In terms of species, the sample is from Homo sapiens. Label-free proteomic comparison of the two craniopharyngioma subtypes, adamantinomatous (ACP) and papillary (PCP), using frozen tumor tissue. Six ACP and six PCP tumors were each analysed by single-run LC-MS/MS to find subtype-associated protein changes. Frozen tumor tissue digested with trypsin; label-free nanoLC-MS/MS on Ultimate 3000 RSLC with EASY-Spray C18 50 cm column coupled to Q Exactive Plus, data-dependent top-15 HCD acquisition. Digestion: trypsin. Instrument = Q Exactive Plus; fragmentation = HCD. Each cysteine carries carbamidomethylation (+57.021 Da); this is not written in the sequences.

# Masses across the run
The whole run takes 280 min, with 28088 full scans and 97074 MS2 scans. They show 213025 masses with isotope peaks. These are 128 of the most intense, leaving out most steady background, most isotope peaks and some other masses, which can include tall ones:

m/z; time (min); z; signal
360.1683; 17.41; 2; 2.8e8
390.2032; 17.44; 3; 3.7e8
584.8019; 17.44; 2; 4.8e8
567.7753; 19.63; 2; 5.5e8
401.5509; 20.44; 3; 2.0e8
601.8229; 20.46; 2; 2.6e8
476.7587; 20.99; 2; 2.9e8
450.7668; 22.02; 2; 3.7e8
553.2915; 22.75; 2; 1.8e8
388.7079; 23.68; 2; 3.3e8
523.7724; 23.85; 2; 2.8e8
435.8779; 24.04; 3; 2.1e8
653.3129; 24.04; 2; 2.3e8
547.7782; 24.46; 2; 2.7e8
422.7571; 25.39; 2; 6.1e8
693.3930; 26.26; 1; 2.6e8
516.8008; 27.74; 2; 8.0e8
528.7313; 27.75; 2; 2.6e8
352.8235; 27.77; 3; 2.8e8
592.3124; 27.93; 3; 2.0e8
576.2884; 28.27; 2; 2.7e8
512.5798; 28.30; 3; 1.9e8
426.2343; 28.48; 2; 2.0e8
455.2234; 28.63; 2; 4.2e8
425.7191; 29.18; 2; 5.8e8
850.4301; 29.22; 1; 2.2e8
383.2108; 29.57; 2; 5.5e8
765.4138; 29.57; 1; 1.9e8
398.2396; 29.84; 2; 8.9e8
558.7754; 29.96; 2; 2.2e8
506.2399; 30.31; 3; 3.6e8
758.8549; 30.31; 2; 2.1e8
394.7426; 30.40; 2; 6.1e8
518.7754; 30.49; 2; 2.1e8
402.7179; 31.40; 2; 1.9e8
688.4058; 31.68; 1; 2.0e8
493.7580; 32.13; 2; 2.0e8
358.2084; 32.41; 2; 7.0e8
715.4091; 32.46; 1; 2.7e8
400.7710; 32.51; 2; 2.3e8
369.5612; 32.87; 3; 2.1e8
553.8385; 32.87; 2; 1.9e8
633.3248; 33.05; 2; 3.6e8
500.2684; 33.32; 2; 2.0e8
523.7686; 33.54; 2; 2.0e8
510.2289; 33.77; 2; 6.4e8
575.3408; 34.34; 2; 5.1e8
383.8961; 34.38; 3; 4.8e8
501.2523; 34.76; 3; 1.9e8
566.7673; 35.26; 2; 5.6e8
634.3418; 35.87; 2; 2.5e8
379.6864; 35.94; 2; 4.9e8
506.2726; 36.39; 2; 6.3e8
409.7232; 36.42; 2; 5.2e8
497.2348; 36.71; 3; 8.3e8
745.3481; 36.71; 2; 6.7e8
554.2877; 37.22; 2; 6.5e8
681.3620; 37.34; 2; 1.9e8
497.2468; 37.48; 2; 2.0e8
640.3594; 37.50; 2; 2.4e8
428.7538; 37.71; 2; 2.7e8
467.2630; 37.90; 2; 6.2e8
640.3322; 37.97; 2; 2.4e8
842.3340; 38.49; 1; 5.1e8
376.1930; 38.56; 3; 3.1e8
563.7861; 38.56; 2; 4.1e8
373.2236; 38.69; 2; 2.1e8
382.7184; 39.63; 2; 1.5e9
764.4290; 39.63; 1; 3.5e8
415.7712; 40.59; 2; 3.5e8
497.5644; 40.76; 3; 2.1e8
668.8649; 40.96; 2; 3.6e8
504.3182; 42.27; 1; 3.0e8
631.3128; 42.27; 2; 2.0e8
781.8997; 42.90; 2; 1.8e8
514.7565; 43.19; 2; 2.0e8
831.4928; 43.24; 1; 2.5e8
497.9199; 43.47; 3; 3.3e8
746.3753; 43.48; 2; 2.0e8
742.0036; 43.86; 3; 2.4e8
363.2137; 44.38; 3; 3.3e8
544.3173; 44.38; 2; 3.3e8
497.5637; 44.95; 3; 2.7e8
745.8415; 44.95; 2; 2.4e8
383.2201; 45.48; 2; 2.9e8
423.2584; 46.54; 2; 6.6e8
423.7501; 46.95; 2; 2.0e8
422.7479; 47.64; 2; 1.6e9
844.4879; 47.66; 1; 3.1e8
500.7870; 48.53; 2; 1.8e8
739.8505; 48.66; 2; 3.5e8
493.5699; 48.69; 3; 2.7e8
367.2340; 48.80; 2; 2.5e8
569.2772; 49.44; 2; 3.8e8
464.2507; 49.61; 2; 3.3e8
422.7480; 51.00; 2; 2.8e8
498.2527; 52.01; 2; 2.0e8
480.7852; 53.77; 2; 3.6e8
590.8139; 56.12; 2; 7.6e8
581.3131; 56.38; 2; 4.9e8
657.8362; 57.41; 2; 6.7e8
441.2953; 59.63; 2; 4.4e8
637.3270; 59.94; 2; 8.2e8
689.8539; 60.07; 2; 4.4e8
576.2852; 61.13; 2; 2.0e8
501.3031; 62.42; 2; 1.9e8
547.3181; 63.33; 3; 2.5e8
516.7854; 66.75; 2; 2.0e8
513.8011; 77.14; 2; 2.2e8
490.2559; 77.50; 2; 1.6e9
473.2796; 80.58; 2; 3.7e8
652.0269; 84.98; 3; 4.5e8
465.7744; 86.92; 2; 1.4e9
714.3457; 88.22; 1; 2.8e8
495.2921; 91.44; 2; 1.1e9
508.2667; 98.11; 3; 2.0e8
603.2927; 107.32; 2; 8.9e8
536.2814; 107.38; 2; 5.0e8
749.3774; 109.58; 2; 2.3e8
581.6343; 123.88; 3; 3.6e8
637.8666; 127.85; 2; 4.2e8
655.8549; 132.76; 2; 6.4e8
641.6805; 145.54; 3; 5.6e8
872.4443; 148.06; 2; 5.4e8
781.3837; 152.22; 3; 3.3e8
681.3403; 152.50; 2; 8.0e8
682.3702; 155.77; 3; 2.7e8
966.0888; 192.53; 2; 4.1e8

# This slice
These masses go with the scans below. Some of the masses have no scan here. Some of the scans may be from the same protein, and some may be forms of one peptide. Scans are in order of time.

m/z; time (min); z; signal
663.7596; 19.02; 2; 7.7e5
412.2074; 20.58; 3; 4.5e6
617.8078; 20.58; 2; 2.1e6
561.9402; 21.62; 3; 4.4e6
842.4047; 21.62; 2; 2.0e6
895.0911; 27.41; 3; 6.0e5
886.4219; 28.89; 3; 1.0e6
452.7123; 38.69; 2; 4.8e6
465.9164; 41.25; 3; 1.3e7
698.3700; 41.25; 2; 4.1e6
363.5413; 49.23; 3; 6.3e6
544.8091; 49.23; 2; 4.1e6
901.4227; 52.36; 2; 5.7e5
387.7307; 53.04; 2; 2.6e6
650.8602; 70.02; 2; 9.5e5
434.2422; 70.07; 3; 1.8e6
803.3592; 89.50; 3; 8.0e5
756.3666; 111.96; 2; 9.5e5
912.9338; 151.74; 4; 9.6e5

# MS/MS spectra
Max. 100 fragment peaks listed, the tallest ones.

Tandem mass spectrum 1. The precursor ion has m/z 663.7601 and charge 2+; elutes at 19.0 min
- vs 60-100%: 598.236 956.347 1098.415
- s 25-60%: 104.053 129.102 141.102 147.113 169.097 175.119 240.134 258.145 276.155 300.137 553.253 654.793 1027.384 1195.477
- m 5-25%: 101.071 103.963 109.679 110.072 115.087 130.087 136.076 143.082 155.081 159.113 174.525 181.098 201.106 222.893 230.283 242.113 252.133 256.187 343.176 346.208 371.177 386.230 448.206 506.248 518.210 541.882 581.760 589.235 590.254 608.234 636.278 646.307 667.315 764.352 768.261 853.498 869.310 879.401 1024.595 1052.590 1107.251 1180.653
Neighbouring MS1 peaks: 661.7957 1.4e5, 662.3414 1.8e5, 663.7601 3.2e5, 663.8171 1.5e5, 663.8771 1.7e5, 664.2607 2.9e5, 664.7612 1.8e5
Identified fragments: y11²⁺ at 598.236, y8 at 956.347, y10 at 1098.415, y9 at 1027.384, imm. M at 104.053, b3 at 300.137, int. PAA at 240.134, y2 at 276.155, y1-H2O at 129.102, y1 at 147.113, int. PA at 169.097, y2-H2O at 258.145, y11 at 1195.477, int. PA-CO at 141.102, y1-NH3 at 130.087, y7 at 869.310, a2 at 201.106, y6 at 768.261, y11-H2O²⁺ at 589.235, y5 at 608.234, y4 at 448.206, b4 at 371.177, int. AA-CO at 115.087, int. AA at 143.082
Likeliest peptide: MPAASTCCGDEK - 0.99

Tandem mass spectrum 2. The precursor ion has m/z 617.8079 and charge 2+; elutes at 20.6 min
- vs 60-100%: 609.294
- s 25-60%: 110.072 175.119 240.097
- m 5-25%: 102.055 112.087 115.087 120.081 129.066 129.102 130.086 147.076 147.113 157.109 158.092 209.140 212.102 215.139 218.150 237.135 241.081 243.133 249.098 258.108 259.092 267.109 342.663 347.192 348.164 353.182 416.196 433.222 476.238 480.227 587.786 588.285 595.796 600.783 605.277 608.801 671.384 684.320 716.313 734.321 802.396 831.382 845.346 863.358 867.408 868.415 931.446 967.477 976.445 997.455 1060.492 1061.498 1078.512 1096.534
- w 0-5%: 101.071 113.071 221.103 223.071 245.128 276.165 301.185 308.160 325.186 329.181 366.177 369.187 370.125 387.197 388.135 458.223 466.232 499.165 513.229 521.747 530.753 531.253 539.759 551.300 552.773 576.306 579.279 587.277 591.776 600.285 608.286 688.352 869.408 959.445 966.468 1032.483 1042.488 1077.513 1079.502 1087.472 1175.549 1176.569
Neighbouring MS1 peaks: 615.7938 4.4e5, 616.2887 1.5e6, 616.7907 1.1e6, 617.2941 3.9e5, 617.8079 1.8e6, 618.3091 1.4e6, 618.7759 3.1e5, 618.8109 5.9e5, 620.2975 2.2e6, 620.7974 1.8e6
Identified fragments: precursor-NH3²⁺ at 609.294, y1 at 175.119, imm. H at 110.072, b7²⁺ at 480.227, y8 at 1078.512, imm. F at 120.081, imm. E at 102.055, b5²⁺ at 342.663, precursor-H2O²⁺ at 608.801, b5 at 684.320, y6 at 802.396, imm. R-NH3 at 112.087, b3 at 433.222, y1-H2O at 157.109, y7 at 931.446, b6²⁺ at 416.196, b6 at 831.382, y1-NH3 at 158.092, y8-NH3 at 1061.498, b8 at 1060.492, b8-H2O²⁺ at 521.747, y5 at 688.352, imm. Q at 101.071, b8-H2O at 1042.488, b7 at 959.445, y8²⁺ at 539.759, y4 at 551.300, y3-NH3 at 387.197, y7²⁺ at 466.232, y2 at 276.165, y8-NH3²⁺ at 531.253, b8²⁺ at 530.753
Likeliest peptide: RFENHFQTR - 0.99
Probably co-isolated: EQLEEEEEAK [z=2] - y1 at 147.113, y2 at 218.150, b2 at 258.108, y3 at 347.192, y4 at 476.238, y5 at 605.277, y6 at 734.321, y7 at 863.358, y8 at 976.445

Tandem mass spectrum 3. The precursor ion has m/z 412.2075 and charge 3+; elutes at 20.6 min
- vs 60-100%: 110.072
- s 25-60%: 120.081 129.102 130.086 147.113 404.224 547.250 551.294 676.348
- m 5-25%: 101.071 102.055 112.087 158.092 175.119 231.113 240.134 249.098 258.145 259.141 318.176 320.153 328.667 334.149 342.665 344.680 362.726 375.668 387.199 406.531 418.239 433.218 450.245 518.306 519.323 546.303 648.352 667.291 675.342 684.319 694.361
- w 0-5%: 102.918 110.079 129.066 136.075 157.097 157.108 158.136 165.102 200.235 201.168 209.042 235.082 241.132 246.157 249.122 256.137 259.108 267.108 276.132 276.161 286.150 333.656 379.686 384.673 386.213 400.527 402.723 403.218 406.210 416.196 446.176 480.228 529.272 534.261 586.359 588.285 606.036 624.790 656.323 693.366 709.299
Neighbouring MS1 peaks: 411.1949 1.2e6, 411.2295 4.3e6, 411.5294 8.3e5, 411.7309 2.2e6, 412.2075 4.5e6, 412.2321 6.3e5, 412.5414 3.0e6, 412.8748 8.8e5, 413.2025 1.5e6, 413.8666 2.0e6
Same neutral mass as scan 2, in a different charge state and at about the same time. Shared peaks include scan 2's b3, b5, b5²⁺, b6²⁺, b7²⁺, y1 and y4.
Identified fragments: imm. H at 110.072, imm. F at 120.081, y4 at 551.294, y3 at 404.224, b3 at 433.218, y1 at 175.119, imm. E at 102.055, b5²⁺ at 342.665, precursor-NH3³⁺ at 406.531, b5 at 684.319, b5-NH3²⁺ at 334.149, y5²⁺ at 344.680, imm. Q at 101.071, y1-NH3 at 158.092, imm. R-NH3 at 112.087, b5-NH3 at 667.291, y2-NH3 at 259.141, y3-NH3 at 387.199, y1-H2O at 157.108, a5 at 656.323, b6²⁺ at 416.196, y3-H2O at 386.213, y4-NH3 at 534.261, b7²⁺ at 480.228, int. FQ at 276.132, b5-H2O²⁺ at 333.656
Likeliest peptide: RFENHFQTR - 0.99

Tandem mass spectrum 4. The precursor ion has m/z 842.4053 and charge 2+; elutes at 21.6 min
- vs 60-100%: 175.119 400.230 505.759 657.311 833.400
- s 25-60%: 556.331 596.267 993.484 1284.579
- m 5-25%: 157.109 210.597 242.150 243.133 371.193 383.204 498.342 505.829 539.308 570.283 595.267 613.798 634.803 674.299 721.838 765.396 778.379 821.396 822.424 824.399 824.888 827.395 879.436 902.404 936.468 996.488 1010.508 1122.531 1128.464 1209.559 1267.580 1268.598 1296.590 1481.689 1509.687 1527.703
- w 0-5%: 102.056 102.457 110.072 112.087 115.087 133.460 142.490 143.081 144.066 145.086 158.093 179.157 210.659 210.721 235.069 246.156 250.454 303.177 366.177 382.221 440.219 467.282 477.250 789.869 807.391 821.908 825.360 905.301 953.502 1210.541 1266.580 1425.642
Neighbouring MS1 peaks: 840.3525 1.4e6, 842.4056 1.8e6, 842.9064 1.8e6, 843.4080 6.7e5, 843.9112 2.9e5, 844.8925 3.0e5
Identified fragments: y11²⁺ at 505.759, y14²⁺ at 657.311, y4 at 400.230, precursor-H2O²⁺ at 833.400, y1 at 175.119, y5 at 556.331, y11-NH3 at 993.484, b14 at 1284.579, y14-NH3 at 1296.590, b3 at 242.150, b17 at 1509.687, y4-NH3 at 383.204, y13-NH3 at 1209.559, y1-H2O at 157.109, y12-NH3 at 1122.531, y15²⁺ at 721.838, y5-NH3 at 539.308, y11 at 1010.508, y10-NH3 at 936.468, y16²⁺ at 778.379, y12²⁺ at 570.283, y7-NH3 at 765.396, b4 at 371.193, y9-NH3 at 879.436, y8-NH3 at 822.424, y13²⁺ at 613.798, int. LE at 243.133, a17 at 1481.689, b7 at 674.299, y15-NH3 at 1425.642, y10²⁺ at 477.250, b14-H2O at 1266.580, b5-H2O at 440.219, imm. R-NH3 at 112.087, y2 at 246.156, y1-NH3 at 158.093, y3 at 303.177, y4-H2O at 382.221, imm. E at 102.056
Likeliest peptide: AGLESSEGGGGPERPGAR - 0.99

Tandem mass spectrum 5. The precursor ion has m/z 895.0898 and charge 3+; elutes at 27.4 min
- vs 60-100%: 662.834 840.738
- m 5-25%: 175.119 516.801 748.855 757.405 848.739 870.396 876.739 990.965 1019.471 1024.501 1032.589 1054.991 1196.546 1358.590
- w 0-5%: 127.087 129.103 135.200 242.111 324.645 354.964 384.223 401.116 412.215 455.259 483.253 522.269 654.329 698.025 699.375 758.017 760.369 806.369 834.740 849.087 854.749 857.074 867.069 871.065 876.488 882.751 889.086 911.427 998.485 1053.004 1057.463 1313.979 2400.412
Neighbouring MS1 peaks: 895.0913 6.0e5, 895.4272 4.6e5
Identified fragments: y1 at 175.119, y18²⁺ at 1019.471, a5 at 455.259, a4 at 384.223, precursor-H2O³⁺ at 889.086, b5 at 483.253, b16²⁺ at 911.427, b4 at 412.215
Likeliest peptide: KEPGAYDWTPAVKFACELEGN(deam)SGR - 0.40 / KEPGAYDWTPAVKFACELEGNSGR at M+1 - 0.10
Deamidation and a 13C precursor both add about 1 Da.

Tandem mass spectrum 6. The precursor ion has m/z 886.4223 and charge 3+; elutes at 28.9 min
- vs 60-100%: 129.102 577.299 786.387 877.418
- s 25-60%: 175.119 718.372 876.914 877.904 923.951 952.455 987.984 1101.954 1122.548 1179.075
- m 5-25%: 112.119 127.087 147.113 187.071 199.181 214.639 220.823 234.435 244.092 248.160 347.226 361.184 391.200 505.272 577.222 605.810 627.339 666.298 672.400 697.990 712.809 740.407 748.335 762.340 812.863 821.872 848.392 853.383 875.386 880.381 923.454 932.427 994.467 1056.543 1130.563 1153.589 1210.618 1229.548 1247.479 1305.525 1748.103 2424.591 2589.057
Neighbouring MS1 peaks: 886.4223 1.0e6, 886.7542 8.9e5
Identified fragments: y11²⁺ at 577.299, y20²⁺ at 923.951, y22²⁺ at 987.984, y21²⁺ at 952.455, y1 at 175.119, y26²⁺ at 1179.075, y15²⁺ at 718.372, y25²⁺ at 1122.548, y12²⁺ at 605.810, y10 at 1056.543, y3 at 361.184, y11 at 1153.589, y12 at 1210.618, b2 at 187.071, b3 at 244.092
Likeliest peptide: GEGGP(ox)P(ox)GVAGPP(ox)GGSGPAGPP(ox)GP(ox)QGVKGER - 0.35

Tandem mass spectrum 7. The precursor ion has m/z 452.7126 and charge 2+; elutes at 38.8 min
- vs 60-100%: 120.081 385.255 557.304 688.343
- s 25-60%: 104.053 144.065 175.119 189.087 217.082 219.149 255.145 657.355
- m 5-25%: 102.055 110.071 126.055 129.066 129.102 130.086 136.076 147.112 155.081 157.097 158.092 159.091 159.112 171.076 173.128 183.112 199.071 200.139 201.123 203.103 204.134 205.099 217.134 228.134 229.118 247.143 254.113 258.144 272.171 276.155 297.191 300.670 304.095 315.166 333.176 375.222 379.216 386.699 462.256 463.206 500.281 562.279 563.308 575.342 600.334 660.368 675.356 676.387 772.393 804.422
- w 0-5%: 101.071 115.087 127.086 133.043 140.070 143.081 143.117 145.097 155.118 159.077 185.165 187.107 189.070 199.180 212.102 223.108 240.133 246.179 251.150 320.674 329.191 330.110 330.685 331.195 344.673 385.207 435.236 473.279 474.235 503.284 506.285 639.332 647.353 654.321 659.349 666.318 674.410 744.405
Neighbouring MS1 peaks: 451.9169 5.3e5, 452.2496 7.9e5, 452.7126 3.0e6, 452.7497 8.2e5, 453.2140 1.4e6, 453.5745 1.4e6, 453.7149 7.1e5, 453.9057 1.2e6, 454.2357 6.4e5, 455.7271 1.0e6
Identified fragments: y5 at 557.304, y6 at 688.343, y3 at 385.255, imm. M at 104.053, a2 at 189.087, y2-NH3 at 255.145, b2 at 217.082, y1 at 175.119, y2 at 272.171, b2-H2O at 199.071, y4 at 500.281, y1-NH3 at 158.092, int. MGD at 304.095, b3-H2O at 330.110, y6²⁺ at 344.673
Likeliest peptide: DTMGDLPR - 0.99

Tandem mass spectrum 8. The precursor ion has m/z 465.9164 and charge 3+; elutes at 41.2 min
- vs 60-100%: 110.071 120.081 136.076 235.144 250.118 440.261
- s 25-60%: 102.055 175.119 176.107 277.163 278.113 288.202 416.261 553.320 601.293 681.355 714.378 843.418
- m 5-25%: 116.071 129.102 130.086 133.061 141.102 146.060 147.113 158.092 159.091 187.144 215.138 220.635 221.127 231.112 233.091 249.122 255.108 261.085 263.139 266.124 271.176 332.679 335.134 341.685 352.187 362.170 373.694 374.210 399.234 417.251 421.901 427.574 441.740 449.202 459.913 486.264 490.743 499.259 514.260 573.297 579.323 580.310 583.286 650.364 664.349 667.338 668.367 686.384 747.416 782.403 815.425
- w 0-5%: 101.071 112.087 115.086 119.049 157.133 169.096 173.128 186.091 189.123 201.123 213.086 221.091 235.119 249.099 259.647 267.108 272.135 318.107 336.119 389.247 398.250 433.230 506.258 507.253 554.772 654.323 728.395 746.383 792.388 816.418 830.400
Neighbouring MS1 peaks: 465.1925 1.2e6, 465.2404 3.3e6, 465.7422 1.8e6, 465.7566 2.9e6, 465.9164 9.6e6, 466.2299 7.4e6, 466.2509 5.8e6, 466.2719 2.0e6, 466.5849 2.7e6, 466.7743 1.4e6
Identified fragments: imm. H at 110.071, y3 at 416.261, y4 at 553.320, y1 at 175.119, y4²⁺ at 277.163, y2 at 288.202, b5 at 601.293, b7 at 843.418, imm. E at 102.055, b6 at 714.378, y1-NH3 at 158.092, b4 at 514.260, y10³⁺ at 427.574, a7 at 815.425, a6 at 686.384, b5-H2O at 583.286, precursor-H2O³⁺ at 459.913, y5-H2O²⁺ at 332.679, y5-H2O at 664.349, y3-NH3 at 399.234, b2-NH3 at 255.108, a5 at 573.297, y5²⁺ at 341.685, b8²⁺ at 490.743, b4-NH3²⁺ at 249.122, y7²⁺ at 441.740, a4 at 486.264, y2-NH3 at 271.176, b2 at 272.135, b9²⁺ at 554.772, y3-H2O at 398.250, imm. R-NH3 at 112.087, imm. Q at 101.071, y7-NH3²⁺ at 433.230
Likeliest peptide: DRLESLEHQLR - 0.99

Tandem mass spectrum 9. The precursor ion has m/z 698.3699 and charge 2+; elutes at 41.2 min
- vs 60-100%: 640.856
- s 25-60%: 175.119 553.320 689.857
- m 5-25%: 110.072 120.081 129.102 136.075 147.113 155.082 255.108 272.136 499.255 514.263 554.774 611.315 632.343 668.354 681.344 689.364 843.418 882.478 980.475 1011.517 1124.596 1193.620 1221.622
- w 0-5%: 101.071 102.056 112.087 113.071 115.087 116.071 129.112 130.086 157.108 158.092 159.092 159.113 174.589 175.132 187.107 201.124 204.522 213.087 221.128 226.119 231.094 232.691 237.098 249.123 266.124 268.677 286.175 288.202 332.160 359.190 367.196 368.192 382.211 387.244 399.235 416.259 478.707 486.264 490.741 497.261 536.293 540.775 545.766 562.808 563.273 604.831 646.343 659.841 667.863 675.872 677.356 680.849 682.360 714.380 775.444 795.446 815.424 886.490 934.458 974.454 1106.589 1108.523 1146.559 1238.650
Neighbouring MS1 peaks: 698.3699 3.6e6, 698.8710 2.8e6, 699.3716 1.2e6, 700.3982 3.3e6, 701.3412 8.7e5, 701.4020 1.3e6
Same neutral mass as scan 8, in a different charge state and at about the same time. Recurring here: scan 8's b6, b7, b8²⁺, b9²⁺, y1, y2, y3 and y4.
Identified fragments: y10²⁺ at 640.856, precursor-NH3²⁺ at 689.857, y1 at 175.119, y4 at 553.320, precursor-H2O²⁺ at 689.364, b2-NH3 at 255.108, b9²⁺ at 554.774, b7 at 843.418, imm. H at 110.072, y7 at 882.478, y9 at 1124.596, y10-NH3²⁺ at 632.343, b4 at 514.263, y8 at 1011.517, b2 at 272.136, b8 at 980.475, a10 at 1193.620, b10²⁺ at 611.315, b10 at 1221.622, b8²⁺ at 490.741, b3-NH3 at 368.192, b9 at 1108.523, y8-H2O²⁺ at 497.261, a7 at 815.424, y2 at 288.202, y5 at 682.360, y1-NH3 at 158.092, imm. Q at 101.071, imm. R-NH3 at 112.087, y6 at 795.446, int. SL at 201.124, b6 at 714.380, y9²⁺ at 562.808, y3 at 416.259, y4-NH3 at 536.293, y3-NH3 at 399.235, imm. R at 129.112, y9-H2O at 1106.589, int. HQ at 266.124, b9-H2O²⁺ at 545.766, imm. E at 102.056, y1-H2O at 157.108, a4 at 486.264
Likeliest peptide: DRLESLEHQLR - 0.99

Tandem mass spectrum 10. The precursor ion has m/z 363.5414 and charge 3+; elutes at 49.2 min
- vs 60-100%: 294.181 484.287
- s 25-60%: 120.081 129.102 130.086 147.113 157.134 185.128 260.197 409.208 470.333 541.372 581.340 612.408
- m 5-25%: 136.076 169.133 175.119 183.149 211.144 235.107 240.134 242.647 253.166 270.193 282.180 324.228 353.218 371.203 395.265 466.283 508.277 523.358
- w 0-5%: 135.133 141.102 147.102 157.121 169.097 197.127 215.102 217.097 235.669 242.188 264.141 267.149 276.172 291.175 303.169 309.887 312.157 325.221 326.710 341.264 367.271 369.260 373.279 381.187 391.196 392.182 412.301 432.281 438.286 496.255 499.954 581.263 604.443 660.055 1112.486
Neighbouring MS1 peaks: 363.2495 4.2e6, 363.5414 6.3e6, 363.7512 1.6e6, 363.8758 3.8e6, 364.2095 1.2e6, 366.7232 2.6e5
Identified fragments: b4 at 484.287, y2 at 294.181, b5 at 581.340, y1 at 147.113, imm. F at 120.081, y3 at 409.208, y1-H2O at 129.102, y1-NH3 at 130.086, b2-NH3 at 253.166, b4²⁺ at 242.647, b2 at 270.193, int. RVD at 371.203, int. PV-CO at 169.133, y4 at 508.277, y2-H2O at 276.172, b3 at 369.260, y5²⁺ at 303.169, b5²⁺ at 291.175, int. VD at 215.102, y3-H2O at 391.196, a3 at 341.264, y3-NH3 at 392.182, int. VDP at 312.157, int. PV at 197.127
Likeliest peptide: LRVDPVN(deam)FK - 0.99

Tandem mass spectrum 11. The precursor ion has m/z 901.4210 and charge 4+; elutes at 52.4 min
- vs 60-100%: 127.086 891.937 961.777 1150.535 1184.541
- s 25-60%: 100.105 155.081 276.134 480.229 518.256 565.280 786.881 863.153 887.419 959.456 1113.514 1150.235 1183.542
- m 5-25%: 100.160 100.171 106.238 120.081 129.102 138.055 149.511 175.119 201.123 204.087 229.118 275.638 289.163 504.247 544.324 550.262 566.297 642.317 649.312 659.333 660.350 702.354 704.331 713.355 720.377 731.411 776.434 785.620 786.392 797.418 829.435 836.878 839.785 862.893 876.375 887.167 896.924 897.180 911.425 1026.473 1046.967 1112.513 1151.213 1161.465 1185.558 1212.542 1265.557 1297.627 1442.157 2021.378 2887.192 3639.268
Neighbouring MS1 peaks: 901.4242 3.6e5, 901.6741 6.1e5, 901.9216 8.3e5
Identified fragments: a2 at 127.086, y31³⁺ at 961.777, y6 at 518.256, b2 at 155.081, y38⁴⁺ iso1 at 887.419, y10²⁺ at 480.229, y10 at 959.456, y12²⁺ at 565.280, y36³⁺ at 1112.513, y31²⁺ at 1442.157, y38⁴⁺ at 887.167, b6 at 550.262, precursor-H2O⁴⁺ iso1 at 897.180, b8-H2O at 702.354, y18²⁺ at 836.878, precursor-H2O⁴⁺ at 896.924, y1-H2O at 129.102
Likeliest peptide: GPP(ox)GPQGLP(ox)GLAGTAGEP(ox)GRDGNP(ox)GSDGLP(ox)GRDGSP(ox)GGK - 0.35

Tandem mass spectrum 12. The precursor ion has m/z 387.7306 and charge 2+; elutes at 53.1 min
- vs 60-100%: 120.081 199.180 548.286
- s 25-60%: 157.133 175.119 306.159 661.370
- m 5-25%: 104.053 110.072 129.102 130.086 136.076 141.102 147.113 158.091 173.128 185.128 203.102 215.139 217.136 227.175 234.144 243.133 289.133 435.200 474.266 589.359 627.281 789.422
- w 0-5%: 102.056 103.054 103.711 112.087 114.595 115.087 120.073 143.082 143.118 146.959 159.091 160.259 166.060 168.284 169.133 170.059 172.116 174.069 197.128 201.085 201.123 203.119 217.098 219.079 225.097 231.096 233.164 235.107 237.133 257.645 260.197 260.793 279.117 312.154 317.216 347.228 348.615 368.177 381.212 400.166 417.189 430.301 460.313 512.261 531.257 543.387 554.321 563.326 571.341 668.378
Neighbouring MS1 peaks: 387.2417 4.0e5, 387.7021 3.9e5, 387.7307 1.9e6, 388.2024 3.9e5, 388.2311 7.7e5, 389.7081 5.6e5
Identified fragments: none made
Likeliest peptide: no peptide assigned

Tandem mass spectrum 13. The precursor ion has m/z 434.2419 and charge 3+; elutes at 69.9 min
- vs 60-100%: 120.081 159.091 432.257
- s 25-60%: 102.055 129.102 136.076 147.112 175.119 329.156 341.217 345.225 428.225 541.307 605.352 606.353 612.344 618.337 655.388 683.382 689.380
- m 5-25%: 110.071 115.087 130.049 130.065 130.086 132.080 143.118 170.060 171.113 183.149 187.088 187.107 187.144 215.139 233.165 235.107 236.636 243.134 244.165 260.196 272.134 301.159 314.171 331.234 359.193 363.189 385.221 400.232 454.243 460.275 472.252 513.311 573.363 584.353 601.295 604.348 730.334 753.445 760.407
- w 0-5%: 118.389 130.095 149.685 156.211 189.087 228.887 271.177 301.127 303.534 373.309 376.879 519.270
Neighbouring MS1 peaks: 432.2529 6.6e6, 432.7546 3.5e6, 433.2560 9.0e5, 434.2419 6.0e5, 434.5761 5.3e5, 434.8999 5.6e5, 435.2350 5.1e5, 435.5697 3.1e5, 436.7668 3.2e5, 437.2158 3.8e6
Identified fragments: imm. W at 159.091, y4 at 432.257, y5 at 618.337, y1 at 175.119, b4 at 428.225, b6 at 612.344, b5 at 541.307, y6 at 689.380, b3 at 329.156, b7 at 683.382, y3 at 345.225, a7 at 655.388, y7 at 760.407, a3 at 301.159, a6 at 584.353, a5 at 513.311, int. GI-CO at 143.118, int. GI at 171.113, a4 at 400.232, y2-NH3 at 271.177
Likeliest peptide: RGDVLAAWSGIR - 0.99

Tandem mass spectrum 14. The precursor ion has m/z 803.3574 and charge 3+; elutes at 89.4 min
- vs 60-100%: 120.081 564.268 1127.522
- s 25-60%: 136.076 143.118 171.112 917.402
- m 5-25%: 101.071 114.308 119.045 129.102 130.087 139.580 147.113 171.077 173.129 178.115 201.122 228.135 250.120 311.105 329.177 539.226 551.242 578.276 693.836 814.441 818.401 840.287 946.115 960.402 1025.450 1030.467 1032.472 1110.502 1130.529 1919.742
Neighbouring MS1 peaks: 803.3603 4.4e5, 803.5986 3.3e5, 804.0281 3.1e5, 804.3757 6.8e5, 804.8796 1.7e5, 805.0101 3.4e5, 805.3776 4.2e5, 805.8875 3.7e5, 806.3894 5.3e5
Identified fragments: imm. F at 120.081, y9 at 1127.522, y9²⁺ at 564.268, b2 at 171.112, a2 at 143.118, y16²⁺ at 917.402, y1 at 147.113, y8 at 1030.467, y1-H2O at 129.102, y9-NH3 at 1110.502, y1-NH3 at 130.087, y6 at 818.401, y18²⁺ at 1025.450
Likeliest peptide: VATSTDPSCSGFAPPDFNHCLK - 0.90

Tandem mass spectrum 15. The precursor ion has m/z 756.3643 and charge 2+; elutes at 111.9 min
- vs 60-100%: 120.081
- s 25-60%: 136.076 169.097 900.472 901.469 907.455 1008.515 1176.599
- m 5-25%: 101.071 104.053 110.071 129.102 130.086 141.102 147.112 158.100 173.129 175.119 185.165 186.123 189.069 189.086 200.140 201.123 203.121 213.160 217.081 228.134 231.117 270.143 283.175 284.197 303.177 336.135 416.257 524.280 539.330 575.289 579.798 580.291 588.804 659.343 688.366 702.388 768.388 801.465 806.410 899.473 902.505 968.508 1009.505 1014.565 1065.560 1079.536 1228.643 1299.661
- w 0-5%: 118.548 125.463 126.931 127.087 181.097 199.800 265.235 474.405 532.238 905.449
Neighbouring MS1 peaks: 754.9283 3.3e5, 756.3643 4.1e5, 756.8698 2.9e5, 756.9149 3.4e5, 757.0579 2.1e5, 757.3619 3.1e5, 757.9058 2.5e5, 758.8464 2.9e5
Identified fragments: imm. F at 120.081, y10 at 1176.599, y8 at 1008.515, y7 at 907.455, y9 at 1079.536, y1 at 175.119, y10²⁺ at 588.804, y6 at 806.410, b2 at 189.069, b3 at 336.135, y5 at 659.343, int. PAT at 270.143, imm. M at 104.053, y10-H2O²⁺ at 579.798, y3 at 416.257, y10-NH3²⁺ at 580.291, imm. Q at 101.071, y2 at 303.177
Likeliest peptide: MGFPATTFQDIQR - 0.90

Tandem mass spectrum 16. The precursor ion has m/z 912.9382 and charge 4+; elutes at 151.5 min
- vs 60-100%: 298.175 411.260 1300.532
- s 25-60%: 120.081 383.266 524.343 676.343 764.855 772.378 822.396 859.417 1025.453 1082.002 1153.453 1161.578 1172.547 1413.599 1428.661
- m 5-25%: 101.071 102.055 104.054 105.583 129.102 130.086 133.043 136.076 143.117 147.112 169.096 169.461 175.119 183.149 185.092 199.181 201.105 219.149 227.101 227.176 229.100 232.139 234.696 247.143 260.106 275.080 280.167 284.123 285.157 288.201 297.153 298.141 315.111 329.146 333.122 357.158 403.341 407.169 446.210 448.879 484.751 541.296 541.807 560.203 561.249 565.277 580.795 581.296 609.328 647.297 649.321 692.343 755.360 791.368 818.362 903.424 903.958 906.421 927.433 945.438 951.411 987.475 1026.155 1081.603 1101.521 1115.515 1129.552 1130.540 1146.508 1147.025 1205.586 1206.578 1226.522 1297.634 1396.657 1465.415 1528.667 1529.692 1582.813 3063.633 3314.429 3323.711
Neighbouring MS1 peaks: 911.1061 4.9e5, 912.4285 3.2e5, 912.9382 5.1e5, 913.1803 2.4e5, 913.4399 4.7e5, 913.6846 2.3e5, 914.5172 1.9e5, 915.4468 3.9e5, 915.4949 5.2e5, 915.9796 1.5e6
Identified fragments: imm. F at 120.081, y14²⁺ at 764.855, y7 at 859.417, y11 at 1172.547, y6 at 772.378, b6 at 692.343, y1 at 175.119, b5-H2O at 561.249, y8 at 987.475, imm. Q at 101.071, b2 at 247.143, b3 at 407.169, a2 at 219.149, y2 at 288.201, y10 at 1115.515, imm. E at 102.055, imm. M at 104.054, y6-NH3 at 755.360, imm. C(cam) at 133.043
Likeliest peptide: FVCTALPPEAVHAGCPLPAMPMQGGAQSPEEELR at M+1 - 0.90

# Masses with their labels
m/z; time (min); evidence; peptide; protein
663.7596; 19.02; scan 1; MPAASTCCGDEK; SEC16A
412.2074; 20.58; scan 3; RFENHFQTR; DNAJB9
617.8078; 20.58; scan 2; RFENHFQTR; DNAJB9
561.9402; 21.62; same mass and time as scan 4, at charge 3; AGLESSEGGGGPERPGAR; SCD5
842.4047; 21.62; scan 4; AGLESSEGGGGPERPGAR; SCD5
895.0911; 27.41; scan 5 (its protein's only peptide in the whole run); KEPGAYDWTPAVKFACELEGN(deam)SGR (only a guess); INMT, if the peptide is right (rests on one peptide)
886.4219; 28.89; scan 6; GEGGP(ox)P(ox)GVAGPP(ox)GGSGPAGPP(ox)GP(ox)QGVKGER (only a guess); COL3A1, if the peptide is right
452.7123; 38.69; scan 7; DTMGDLPR; NPTX2
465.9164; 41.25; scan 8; DRLESLEHQLR; NPTX2
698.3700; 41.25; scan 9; DRLESLEHQLR; NPTX2
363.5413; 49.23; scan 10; LRVDPVN(deam)FK; HBA1 (or a close relative)
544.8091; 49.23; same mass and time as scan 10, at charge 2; LRVDPVN(deam)FK; HBA1 (or a close relative)
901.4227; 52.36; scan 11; GPP(ox)GPQGLP(ox)GLAGTAGEP(ox)GRDGNP(ox)GSDGLP(ox)GRDGSP(ox)GGK (only a guess); COL3A1, if the peptide is right
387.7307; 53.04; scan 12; unassigned; -
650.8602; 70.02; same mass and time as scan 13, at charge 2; RGDVLAAWSGIR; GPD2
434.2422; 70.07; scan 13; RGDVLAAWSGIR; GPD2
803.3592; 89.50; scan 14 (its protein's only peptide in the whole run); VATSTDPSCSGFAPPDFNHCLK; SLC22A17 (rests on one peptide)
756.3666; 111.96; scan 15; MGFPATTFQDIQR; COG4
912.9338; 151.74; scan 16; FVCTALPPEAVHAGCPLPAMPMQGGAQSPEEELR at M+1; NPTX2

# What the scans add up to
- Scans 7, 8, 9 and 16: 3 peptides of Neuronal pentraxin-2 (NPTX2, P47972). These scans cover residues 27-60, 111-118 and 136-146 of its 431 residues.